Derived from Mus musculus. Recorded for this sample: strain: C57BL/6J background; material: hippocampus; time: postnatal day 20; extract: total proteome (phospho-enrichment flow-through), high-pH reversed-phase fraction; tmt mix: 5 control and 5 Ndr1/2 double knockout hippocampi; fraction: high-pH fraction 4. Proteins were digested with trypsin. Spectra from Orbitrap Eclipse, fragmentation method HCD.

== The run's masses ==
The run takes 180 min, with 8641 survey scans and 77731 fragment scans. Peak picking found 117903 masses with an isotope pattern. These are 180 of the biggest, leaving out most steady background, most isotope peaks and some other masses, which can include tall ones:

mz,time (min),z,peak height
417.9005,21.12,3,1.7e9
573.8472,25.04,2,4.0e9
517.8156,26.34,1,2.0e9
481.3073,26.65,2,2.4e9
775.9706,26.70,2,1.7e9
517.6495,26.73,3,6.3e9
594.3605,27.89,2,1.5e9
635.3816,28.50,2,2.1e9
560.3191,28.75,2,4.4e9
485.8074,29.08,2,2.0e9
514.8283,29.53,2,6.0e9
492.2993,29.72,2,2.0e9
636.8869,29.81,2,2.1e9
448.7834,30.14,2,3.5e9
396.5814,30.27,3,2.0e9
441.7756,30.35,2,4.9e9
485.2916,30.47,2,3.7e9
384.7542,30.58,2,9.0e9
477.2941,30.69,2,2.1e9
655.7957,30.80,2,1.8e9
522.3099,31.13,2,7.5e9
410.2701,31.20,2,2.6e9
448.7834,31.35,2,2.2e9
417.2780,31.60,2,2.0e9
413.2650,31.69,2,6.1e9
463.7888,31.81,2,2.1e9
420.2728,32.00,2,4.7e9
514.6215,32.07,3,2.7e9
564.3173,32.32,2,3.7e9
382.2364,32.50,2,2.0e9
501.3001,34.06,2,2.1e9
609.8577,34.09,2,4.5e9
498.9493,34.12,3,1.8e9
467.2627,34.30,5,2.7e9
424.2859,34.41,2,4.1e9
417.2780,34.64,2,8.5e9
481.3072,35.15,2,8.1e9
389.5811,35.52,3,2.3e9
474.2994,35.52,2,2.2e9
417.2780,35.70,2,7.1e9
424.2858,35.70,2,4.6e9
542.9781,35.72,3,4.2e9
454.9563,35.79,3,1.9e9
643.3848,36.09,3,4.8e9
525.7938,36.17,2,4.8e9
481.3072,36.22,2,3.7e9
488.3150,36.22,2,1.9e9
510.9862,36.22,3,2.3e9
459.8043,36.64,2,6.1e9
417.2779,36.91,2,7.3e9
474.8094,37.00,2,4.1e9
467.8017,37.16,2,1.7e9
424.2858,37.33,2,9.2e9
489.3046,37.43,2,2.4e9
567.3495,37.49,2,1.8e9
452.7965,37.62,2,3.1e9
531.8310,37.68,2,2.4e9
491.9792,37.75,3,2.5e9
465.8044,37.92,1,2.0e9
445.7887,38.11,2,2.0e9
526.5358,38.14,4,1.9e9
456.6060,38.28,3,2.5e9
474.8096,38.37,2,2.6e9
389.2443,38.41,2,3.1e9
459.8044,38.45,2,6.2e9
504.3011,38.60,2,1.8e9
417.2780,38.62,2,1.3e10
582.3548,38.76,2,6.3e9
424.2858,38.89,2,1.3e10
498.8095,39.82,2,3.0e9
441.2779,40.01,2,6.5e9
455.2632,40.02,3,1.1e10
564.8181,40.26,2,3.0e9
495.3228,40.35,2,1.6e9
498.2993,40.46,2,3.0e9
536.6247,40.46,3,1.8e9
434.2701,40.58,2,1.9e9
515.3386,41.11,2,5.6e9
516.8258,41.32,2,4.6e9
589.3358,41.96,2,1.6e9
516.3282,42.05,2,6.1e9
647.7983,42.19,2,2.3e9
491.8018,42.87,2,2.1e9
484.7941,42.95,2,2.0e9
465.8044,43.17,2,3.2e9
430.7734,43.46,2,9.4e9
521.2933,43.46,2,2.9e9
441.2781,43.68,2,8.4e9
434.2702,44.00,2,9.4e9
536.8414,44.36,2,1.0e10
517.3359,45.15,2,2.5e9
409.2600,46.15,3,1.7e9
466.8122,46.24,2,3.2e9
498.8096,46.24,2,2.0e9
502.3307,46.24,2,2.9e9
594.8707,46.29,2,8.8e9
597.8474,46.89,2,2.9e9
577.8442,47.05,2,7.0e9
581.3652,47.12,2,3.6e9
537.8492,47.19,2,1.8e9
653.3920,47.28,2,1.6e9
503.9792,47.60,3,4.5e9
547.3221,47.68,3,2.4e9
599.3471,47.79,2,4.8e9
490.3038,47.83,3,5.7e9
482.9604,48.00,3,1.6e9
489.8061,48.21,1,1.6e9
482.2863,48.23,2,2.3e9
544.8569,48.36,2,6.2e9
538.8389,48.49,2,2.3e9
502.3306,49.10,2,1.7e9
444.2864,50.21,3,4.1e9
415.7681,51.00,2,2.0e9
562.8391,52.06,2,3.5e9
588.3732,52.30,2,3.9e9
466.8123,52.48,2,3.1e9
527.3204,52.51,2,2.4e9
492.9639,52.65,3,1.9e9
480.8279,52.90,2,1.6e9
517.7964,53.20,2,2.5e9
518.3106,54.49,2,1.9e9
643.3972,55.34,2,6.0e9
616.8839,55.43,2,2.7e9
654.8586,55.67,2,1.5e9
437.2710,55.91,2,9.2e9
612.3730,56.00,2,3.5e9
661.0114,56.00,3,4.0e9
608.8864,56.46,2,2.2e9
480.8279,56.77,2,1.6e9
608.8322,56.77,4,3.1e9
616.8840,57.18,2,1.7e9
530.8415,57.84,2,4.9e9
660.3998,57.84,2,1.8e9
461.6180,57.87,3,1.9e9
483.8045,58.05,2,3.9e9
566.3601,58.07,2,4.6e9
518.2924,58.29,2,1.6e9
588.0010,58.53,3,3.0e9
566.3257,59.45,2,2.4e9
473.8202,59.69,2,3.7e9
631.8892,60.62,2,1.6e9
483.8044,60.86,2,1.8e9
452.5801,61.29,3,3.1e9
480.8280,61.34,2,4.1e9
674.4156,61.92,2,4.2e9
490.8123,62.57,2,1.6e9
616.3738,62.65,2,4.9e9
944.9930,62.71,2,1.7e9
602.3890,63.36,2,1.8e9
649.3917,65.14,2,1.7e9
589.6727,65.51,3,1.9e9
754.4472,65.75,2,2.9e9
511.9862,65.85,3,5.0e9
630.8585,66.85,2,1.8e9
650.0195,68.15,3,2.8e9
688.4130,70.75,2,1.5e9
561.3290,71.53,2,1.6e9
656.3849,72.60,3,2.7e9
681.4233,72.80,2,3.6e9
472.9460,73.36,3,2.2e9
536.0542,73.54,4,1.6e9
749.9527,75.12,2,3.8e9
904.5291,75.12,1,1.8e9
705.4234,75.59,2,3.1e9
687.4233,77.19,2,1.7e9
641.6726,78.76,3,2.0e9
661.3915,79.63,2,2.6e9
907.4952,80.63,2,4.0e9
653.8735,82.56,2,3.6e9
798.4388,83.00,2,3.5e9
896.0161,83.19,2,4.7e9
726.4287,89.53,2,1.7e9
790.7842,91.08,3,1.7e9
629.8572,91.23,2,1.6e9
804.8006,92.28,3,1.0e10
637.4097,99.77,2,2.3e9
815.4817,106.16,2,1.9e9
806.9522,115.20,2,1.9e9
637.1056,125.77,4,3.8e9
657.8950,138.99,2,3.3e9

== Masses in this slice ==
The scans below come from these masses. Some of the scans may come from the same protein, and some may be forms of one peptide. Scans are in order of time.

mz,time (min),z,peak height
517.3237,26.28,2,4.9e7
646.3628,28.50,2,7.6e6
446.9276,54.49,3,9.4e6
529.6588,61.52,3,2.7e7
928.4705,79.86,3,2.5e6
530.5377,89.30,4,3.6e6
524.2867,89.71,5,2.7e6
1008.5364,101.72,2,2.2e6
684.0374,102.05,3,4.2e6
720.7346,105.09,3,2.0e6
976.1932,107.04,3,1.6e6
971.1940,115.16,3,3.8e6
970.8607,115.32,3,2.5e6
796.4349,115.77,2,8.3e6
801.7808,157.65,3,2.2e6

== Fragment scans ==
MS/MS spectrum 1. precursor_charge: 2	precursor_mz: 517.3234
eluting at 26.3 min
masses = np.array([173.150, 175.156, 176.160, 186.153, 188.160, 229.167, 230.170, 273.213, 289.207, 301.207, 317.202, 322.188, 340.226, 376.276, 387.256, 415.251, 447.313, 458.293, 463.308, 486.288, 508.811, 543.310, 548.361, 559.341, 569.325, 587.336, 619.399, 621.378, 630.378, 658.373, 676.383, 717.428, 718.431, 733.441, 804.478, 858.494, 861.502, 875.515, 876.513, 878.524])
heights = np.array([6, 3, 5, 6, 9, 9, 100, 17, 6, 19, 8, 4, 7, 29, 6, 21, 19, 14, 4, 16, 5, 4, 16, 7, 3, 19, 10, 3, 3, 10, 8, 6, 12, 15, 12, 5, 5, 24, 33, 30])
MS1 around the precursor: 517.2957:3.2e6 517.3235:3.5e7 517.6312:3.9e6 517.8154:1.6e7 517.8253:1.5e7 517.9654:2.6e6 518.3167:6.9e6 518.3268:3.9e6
Match: no confident match

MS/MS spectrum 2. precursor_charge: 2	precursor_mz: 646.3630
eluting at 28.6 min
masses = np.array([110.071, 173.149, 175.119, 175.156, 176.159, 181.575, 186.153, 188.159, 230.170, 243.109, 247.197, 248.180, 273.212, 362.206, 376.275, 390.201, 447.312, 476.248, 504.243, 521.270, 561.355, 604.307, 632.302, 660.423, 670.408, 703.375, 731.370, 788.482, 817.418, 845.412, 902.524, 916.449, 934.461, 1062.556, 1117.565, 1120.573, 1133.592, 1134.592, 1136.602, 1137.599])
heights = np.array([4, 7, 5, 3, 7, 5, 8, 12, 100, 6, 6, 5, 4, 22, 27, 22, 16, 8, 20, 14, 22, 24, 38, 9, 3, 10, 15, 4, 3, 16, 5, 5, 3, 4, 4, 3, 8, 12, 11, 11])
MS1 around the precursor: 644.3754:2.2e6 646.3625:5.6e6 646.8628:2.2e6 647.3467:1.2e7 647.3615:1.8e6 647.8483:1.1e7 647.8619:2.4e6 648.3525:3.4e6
Match: [+229.1629]-C[+57.0215]NQVNAK[+229.1629] (secure, 99%)
Ion assignments: 230.17 is intact tag | 243.11 is int. NQ | 362.21 is a1 | 376.28 is y1 | 390.20 is b1 | 447.31 is y2 | 476.25 is a2 | 504.24 is b2 | 561.36 is y3 | 604.31 is a3 | 632.30 is b3 | 660.42 is y4 | 703.38 is a4 | 731.37 is b4 | 788.48 is y5 | 817.42 is a5 | 845.41 is b5 | 902.52 is y6 | 916.45 is b6

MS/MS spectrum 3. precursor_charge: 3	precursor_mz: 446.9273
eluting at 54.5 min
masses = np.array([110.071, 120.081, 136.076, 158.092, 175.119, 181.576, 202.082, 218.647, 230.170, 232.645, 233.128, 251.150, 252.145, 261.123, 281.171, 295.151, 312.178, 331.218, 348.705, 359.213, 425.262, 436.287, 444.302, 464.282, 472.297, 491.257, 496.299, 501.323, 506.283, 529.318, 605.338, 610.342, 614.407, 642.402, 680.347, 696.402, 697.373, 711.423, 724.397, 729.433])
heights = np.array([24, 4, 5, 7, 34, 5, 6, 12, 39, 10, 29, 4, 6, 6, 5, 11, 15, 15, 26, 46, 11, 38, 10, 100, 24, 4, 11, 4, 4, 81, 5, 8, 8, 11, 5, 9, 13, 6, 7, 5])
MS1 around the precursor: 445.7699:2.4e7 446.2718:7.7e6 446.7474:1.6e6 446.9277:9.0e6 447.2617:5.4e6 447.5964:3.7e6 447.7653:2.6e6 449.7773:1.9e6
Match: [+229.1629]-EIGISNALHR (secure, 99%)
Ion assignments: 110.07 is immonium H | 158.09 is y1-NH3 | 175.12 is y1 | 202.08 is int. SN | 230.17 is intact tag | 251.15 is int. LH | 295.15 is y2-NH3 | 312.18 is y2 | 331.22 is a1 | 359.21 is b1 | 425.26 is y3 | 444.30 is a2 | 472.30 is b2 | 496.30 is y4 | 501.32 is a3 | 529.32 is b3 | 610.34 is y5 | 614.41 is a4 | 642.40 is b4 | 680.35 is y6-NH3 | 697.37 is y6 | 711.42 is b5-H2O | 729.43 is b5

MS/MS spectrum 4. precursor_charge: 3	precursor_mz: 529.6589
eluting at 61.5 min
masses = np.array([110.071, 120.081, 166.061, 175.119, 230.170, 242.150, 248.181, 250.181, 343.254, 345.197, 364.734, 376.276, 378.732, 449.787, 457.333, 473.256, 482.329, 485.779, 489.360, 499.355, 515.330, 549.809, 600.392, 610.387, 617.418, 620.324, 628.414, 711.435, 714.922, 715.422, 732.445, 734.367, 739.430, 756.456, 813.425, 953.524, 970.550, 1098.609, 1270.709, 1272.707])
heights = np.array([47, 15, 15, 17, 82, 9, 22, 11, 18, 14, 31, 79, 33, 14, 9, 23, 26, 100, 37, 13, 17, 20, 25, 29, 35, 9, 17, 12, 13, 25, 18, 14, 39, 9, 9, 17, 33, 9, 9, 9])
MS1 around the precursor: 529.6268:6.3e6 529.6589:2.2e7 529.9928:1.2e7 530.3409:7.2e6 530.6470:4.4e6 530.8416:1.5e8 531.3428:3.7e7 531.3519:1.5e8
Match: [+229.1629]-LRQEVDQLK[+229.1629] (secure, 99%)
Ion assignments: 230.17 is intact tag | 242.15 is int. QL | 250.18 is b2^2 | 343.25 is b1 | 376.28 is y1 | 378.73 is b4^2 | 482.33 is b2-NH3 | 485.78 is b6^2 | 489.36 is y2 | 499.36 is b2 | 549.81 is b7^2 | 600.39 is y3-NH3 | 610.39 is b3-NH3 | 617.42 is y3 | 715.42 is y4-NH3 | 732.45 is y4 | 739.43 is b4-NH3 | 756.46 is b4 | 953.52 is b6-NH3 | 970.55 is b6 | 1098.61 is b7
Likely also present: [+229.1629]-DQFNSHIQLVR, 3+, precursor 529.29. Ions: 175.12 is y1 | 473.26 is b2 | 515.33 is y4 | 620.32 is b3 | 628.41 is y5 | 734.37 is b4

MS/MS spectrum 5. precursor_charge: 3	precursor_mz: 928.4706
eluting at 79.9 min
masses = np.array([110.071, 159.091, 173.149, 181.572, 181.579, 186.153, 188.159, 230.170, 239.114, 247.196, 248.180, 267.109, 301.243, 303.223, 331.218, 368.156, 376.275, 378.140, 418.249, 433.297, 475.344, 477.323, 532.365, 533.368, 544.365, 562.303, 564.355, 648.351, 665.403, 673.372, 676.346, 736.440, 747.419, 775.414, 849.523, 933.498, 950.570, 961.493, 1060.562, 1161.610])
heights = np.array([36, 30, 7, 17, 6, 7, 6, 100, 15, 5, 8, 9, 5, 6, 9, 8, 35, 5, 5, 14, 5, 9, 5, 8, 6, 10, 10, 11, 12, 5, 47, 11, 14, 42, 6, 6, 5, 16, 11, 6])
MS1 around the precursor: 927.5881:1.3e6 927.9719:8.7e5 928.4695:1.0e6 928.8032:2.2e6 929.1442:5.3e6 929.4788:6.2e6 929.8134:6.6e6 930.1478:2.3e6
Match: [+229.1629]-TSSGNVWVTHEEM[+15.9949]ETLATSTK[+229.1629] via the M+1 peak (probable, 95%)
Ion assignments: 110.07 is immonium H | 159.09 is immonium W | 230.17 is intact tag | 239.11 is int. TH | 267.11 is int. HE | 303.22 is a1 | 331.22 is b1 | 368.16 is int. THE | 376.28 is y1 | 418.25 is b2 | 477.32 is y2 | 562.30 is b4 | 564.36 is y3 | 648.35 is a5 | 665.40 is y4 | 676.35 is b5 | 736.44 is y5 | 747.42 is a6 | 775.41 is b6 | 849.52 is y6 | 933.50 is a7 | 950.57 is y7 | 961.49 is b7 | 1060.56 is b8 | 1161.61 is b9

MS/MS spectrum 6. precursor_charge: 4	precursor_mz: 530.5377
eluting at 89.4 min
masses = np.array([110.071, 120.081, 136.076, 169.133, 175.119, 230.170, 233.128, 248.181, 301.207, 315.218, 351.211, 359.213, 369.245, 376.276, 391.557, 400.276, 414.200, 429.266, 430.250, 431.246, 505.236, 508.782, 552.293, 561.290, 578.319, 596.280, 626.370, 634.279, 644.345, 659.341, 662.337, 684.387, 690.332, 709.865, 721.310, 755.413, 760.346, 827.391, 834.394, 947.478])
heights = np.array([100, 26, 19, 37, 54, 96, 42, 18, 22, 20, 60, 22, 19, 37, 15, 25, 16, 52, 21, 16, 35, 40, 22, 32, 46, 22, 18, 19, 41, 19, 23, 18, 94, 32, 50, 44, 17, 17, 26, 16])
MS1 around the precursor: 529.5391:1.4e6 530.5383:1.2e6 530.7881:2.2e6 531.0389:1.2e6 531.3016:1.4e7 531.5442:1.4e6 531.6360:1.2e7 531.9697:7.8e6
Match: [+229.1629]-RLSDTVDRLLSESNER (secure, 99%)
Ion assignments: 175.12 is y1 | 230.17 is intact tag | 351.21 is b4^2 | 391.56 is b8^3 | 505.24 is y4 | 508.78 is b7^2 | 552.29 is y9^2 | 578.32 is b8-NH3^2 | 634.28 is y5 | 659.34 is y11^2 | 684.39 is b4-NH3 | 709.87 is y12^2 | 721.31 is y6 | 834.39 is y7 | 947.48 is y8

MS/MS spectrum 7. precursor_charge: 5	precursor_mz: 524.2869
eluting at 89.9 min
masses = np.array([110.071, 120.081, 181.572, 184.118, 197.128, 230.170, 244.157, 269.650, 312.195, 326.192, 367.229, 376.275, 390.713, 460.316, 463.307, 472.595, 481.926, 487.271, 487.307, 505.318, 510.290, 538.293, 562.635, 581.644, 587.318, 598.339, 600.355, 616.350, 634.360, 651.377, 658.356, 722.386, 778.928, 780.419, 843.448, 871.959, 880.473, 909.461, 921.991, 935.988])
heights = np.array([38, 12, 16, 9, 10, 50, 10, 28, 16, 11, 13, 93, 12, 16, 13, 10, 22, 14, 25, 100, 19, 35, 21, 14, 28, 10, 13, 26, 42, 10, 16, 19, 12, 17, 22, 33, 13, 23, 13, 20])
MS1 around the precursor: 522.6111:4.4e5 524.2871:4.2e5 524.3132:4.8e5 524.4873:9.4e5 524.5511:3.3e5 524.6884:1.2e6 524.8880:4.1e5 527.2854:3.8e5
Match: [+229.1629]-HGNIEEHLRQLEGQLEEK[+229.1629] (secure, 99%)
Ion assignments: 110.07 is immonium H | 184.12 is b1^2 | 230.17 is intact tag | 244.16 is y2-H2O^2 | 269.65 is b3^2 | 326.19 is b4^2 | 367.23 is b1 | 376.28 is y1 | 390.71 is b5^2 | 481.93 is b10^3 | 487.31 is y2-H2O | 505.32 is y2 | 538.29 is b3 | 562.64 is b12^3 | 581.64 is b13^3 | 616.35 is y3-H2O | 634.36 is y3 | 651.38 is b4 | 658.36 is b9^2 | 722.39 is b10^2 | 778.93 is b11^2 | 780.42 is b5 | 843.45 is b12^2 | 871.96 is b13^2 | 909.46 is b6 | 935.99 is b14^2

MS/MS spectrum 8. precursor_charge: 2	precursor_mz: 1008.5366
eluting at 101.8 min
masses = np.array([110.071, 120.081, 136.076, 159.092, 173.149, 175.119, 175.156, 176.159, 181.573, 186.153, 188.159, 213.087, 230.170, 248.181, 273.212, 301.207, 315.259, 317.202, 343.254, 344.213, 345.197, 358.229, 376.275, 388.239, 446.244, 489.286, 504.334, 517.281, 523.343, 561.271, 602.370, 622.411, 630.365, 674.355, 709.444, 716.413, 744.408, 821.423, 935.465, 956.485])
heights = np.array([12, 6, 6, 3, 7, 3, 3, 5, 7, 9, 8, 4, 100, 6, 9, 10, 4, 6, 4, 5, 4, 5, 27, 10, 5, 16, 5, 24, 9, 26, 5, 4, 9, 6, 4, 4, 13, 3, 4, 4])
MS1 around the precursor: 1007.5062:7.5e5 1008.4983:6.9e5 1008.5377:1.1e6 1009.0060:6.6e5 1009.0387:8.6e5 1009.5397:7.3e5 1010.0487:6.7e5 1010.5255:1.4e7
Match: [+229.1629]-ASELNPDSTYSVFK[+229.1629] (secure, 99%)
Ion assignments: 120.08 is immonium F | 136.08 is immonium Y | 230.17 is intact tag | 273.21 is a1 | 301.21 is b1 | 376.28 is y1 | 388.24 is b2 | 489.29 is a3 | 517.28 is b3 | 523.34 is y2 | 602.37 is a4 | 622.41 is y3 | 630.37 is b4 | 709.44 is y4 | 716.41 is a5 | 744.41 is b5 | 956.49 is b7
Likely also present: [+229.1629]-SEDLFNEM[+15.9949]NWQK[+229.1629], 2+, precursor 1008.00. Ions: 446.24 is b2 | 504.33 is y2 | 561.27 is b3 | 674.36 is b4 | 821.42 is b5 | 935.47 is b6

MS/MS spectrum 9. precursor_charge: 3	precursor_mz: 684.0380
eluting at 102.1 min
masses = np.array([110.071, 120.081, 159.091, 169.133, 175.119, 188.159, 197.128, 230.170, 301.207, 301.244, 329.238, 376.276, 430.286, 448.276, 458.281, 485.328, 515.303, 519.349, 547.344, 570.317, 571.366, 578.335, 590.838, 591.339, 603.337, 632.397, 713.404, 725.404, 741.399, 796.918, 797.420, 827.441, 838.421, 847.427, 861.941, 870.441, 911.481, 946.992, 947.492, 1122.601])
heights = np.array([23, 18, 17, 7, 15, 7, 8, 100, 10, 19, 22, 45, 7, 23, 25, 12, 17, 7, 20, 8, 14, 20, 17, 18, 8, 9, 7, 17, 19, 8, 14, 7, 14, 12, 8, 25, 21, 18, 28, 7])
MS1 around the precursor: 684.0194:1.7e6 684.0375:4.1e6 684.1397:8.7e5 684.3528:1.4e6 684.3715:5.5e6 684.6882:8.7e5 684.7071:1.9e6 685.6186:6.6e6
Match: [+229.1629]-VEGPEEIRWFSDK[+229.1629] (secure, 99%)
Ion assignments: 120.08 is immonium F | 159.09 is immonium W | 230.17 is intact tag | 301.24 is a1 | 329.24 is b1 | 376.28 is y1 | 430.29 is a2 | 458.28 is b2 | 515.30 is b3 | 570.32 is b8^2 | 578.34 is y3 | 590.84 is y7^2 | 591.34 is y7^2+i | 603.34 is int. IRWF | 713.40 is a5 | 725.40 is y4 | 741.40 is b5 | 796.92 is y11^2 | 797.42 is y11^2+i | 870.44 is b6 | 911.48 is y5 | 1122.60 is b8-NH3

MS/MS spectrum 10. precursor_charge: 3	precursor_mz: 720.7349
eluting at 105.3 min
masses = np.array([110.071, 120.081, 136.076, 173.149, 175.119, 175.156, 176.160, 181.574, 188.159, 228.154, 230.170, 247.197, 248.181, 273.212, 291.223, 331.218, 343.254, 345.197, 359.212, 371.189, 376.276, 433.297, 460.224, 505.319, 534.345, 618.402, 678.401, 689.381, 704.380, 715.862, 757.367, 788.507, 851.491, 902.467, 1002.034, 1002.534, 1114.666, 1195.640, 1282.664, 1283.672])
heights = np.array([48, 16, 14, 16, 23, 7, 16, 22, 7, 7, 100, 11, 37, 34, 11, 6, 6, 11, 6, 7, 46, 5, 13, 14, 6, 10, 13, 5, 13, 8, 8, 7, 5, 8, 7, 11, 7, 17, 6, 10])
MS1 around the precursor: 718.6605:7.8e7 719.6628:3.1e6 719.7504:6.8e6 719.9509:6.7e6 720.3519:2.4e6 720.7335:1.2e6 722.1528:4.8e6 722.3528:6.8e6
Match: [+229.1629]-DDTGRVEELQGLLEK[+229.1629] (probable, 90%)
Ion assignments: 230.17 is intact tag | 345.20 is b1 | 376.28 is y1 | 460.22 is b2 | 505.32 is y2 | 618.40 is y3 | 757.37 is b5-NH3 | 788.51 is y5

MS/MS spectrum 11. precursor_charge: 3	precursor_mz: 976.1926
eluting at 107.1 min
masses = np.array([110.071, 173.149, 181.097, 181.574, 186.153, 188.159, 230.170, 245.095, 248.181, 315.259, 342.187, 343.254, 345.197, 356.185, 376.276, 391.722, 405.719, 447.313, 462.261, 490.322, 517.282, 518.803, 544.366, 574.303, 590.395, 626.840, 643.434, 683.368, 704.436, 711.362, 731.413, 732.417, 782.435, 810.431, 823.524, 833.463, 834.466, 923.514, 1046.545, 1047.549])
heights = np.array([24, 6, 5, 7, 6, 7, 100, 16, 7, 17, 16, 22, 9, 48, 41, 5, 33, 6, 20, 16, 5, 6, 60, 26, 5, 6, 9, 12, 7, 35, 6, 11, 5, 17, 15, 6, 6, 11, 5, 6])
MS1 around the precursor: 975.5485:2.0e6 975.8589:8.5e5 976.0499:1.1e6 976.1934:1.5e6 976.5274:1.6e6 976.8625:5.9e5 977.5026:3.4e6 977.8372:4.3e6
Match: [+229.1629]-DATGHVLLTDSELSLQEPM[+15.9949]VPAK[+229.1629] via the M+1 peak (probable, 95%)
Ion assignments: 110.07 is immonium H | 230.17 is intact tag | 245.10 is int. PM[+15.9949] | 345.20 is b1 | 356.19 is b5^2 | 376.28 is y1 | 405.72 is b6^2 | 447.31 is y2 | 462.26 is b7^2 | 517.28 is b3 | 518.80 is b8^2 | 544.37 is y3 | 574.30 is b4 | 626.84 is b10^2 | 643.43 is y4 | 683.37 is a5 | 711.36 is b5 | 782.44 is a6 | 810.43 is b6 | 823.52 is y6-CH4SO | 923.51 is b7

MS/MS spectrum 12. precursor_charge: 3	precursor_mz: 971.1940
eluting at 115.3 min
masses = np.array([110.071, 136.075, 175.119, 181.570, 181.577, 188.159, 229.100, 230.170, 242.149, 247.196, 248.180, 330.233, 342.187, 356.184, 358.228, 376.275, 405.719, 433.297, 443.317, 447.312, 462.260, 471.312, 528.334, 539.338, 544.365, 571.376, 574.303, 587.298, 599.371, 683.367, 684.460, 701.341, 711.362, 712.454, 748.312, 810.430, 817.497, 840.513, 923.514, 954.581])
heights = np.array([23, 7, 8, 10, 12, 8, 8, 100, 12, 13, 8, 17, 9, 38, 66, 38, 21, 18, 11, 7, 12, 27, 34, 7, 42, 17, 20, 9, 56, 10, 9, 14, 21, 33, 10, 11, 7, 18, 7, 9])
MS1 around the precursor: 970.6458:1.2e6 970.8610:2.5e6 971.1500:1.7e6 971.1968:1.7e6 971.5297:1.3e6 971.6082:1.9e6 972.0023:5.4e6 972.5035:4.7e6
Match: [+229.1629]-DATGHVLLTDSELSLQEPMVPAK[+229.1629] via the M+2 peak (probable, 90%)
Ion assignments: 110.07 is immonium H | 230.17 is intact tag | 356.18 is b5^2 | 376.28 is y1 | 405.72 is b6^2 | 447.31 is y2 | 462.26 is b7^2 | 544.37 is y3 | 574.30 is b4 | 683.37 is a5 | 711.36 is b5 | 810.43 is b6 | 923.51 is b7

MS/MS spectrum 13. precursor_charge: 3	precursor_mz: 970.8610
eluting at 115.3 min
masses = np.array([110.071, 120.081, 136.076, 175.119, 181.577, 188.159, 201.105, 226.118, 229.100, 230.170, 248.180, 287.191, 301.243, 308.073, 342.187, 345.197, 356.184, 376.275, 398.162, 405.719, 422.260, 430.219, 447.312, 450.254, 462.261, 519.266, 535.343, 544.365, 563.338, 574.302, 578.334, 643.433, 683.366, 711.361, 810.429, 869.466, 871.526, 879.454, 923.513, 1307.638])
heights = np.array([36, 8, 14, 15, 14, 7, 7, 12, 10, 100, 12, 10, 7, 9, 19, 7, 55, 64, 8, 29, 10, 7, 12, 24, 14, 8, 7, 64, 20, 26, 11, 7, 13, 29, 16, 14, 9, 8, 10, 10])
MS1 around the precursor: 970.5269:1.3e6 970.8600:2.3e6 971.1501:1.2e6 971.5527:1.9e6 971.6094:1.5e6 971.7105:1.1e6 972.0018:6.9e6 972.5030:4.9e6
Match: [+229.1629]-DATGHVLLTDSELSLQEPMVPAK[+229.1629] via the M+1 peak (probable, 90%)
Ion assignments: 110.07 is immonium H | 201.11 is int. PM-CO | 229.10 is int. PM | 230.17 is intact tag | 345.20 is b1 | 356.18 is b5^2 | 376.28 is y1 | 405.72 is b6^2 | 447.31 is y2 | 462.26 is b7^2 | 544.37 is y3 | 574.30 is b4 | 643.43 is y4 | 683.37 is a5 | 711.36 is b5 | 810.43 is b6 | 871.53 is y6 | 923.51 is b7

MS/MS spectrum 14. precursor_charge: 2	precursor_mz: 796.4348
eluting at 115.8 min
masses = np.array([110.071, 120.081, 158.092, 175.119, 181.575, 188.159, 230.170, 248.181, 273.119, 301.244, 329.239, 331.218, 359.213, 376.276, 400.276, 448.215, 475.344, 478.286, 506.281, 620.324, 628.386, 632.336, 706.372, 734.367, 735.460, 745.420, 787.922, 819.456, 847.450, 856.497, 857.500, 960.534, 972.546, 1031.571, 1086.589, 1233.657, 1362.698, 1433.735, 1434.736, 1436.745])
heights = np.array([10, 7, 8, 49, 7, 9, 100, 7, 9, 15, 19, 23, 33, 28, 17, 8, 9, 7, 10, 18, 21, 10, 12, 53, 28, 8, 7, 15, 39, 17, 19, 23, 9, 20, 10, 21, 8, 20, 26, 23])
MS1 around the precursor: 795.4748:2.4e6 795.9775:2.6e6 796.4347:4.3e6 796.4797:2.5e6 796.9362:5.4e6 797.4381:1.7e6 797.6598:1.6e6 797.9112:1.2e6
Match: [+229.1629]-EFNNLLALGTDR (secure, 99%)
Ion assignments: 120.08 is immonium F | 158.09 is y1-NH3 | 175.12 is y1 | 230.17 is intact tag | 273.12 is y2-NH3 | 331.22 is a1 | 359.21 is b1 | 448.22 is y4 | 478.29 is a2 | 506.28 is b2 | 620.32 is b3 | 632.34 is y6 | 706.37 is a4 | 734.37 is b4 | 745.42 is y7 | 787.92 is parent-NH3^2 | 819.46 is a5 | 847.45 is b5 | 960.53 is b6 | 972.55 is y9 | 1031.57 is b7 | 1086.59 is y10 | 1233.66 is y11

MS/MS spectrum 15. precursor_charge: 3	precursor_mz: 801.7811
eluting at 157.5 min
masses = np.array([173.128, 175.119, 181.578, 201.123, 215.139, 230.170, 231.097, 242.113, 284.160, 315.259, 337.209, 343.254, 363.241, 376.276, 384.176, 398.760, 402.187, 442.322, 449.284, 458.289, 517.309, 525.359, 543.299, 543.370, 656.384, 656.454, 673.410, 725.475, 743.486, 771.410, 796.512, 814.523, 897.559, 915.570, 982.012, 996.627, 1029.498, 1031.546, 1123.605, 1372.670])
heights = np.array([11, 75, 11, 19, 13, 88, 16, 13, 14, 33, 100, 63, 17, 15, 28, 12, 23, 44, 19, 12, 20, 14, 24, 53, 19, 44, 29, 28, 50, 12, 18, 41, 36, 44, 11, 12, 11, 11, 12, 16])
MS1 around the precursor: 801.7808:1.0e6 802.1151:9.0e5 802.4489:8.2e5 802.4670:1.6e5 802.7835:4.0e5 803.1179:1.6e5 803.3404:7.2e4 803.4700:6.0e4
Match: [+229.1629]-LVTLSATVTELEEDLGTARR (probable, 90%)
Ion assignments: 173.13 is int. VT-CO | 175.12 is y1 | 201.12 is int. VT | 215.14 is int. TL | 230.17 is intact tag | 231.10 is int. TE | 315.26 is a1 | 337.21 is y6^2 | 343.25 is b1 | 442.32 is b2 | 525.36 is b3-H2O | 543.30 is y5-NH3 | 543.37 is b3 | 656.38 is y6-NH3 | 656.45 is b4 | 673.41 is y6 | 725.48 is b5-H2O | 743.49 is b5 | 771.41 is y7-NH3 | 796.51 is b6-H2O | 814.52 is b6 | 897.56 is b7-H2O | 915.57 is b7 | 996.63 is b8-H2O | 1029.50 is y9-NH3 | 1372.67 is y12-NH3

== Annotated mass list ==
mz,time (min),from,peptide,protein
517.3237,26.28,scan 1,unknown,-
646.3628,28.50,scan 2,[+229.1629]-C[+57.0215]NQVNAK[+229.1629],Skic3
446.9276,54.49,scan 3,[+229.1629]-EIGISNALHR,Ppfia4
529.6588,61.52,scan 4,[+229.1629]-LRQEVDQLK[+229.1629],Ppfia4
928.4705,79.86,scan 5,[+229.1629]-TSSGNVWVTHEEM[+15.9949]ETLATSTK[+229.1629] via the M+1 peak,Ppfia4
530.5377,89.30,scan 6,[+229.1629]-RLSDTVDRLLSESNER,Ppfia4
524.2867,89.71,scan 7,[+229.1629]-HGNIEEHLRQLEGQLEEK[+229.1629],Ppfia4
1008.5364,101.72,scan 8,[+229.1629]-ASELNPDSTYSVFK[+229.1629],Skic3
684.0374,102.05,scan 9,[+229.1629]-VEGPEEIRWFSDK[+229.1629],Clybl
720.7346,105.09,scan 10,[+229.1629]-DDTGRVEELQGLLEK[+229.1629],Ppfia4
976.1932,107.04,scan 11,[+229.1629]-DATGHVLLTDSELSLQEPM[+15.9949]VPAK[+229.1629] via the M+1 peak,Ppfia4
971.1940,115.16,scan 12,[+229.1629]-DATGHVLLTDSELSLQEPMVPAK[+229.1629] via the M+2 peak,Ppfia4
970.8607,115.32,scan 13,[+229.1629]-DATGHVLLTDSELSLQEPMVPAK[+229.1629] via the M+1 peak,Ppfia4
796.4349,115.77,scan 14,[+229.1629]-EFNNLLALGTDR,Ppfia4
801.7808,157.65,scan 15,[+229.1629]-LVTLSATVTELEEDLGTARR,Ppfia4

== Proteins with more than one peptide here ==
- Scans 2 and 8: 2 peptides of Superkiller complex protein 3 (Skic3, F8VPK0). These scans cover residues 87-93 and 624-637 of its 1563 residues.
- Scans 3, 4, 5, 6, 7, 10, 11, 12, 13, 14 and 15: 9 peptides of Liprin-alpha 4 (Ppfia4, B8QI36). These scans cover residues 223-237, 249-268, 385-402, 422-437, 462-470, 776-798, 873-882, 906-926 and 1094-1105 of its 1187 residues.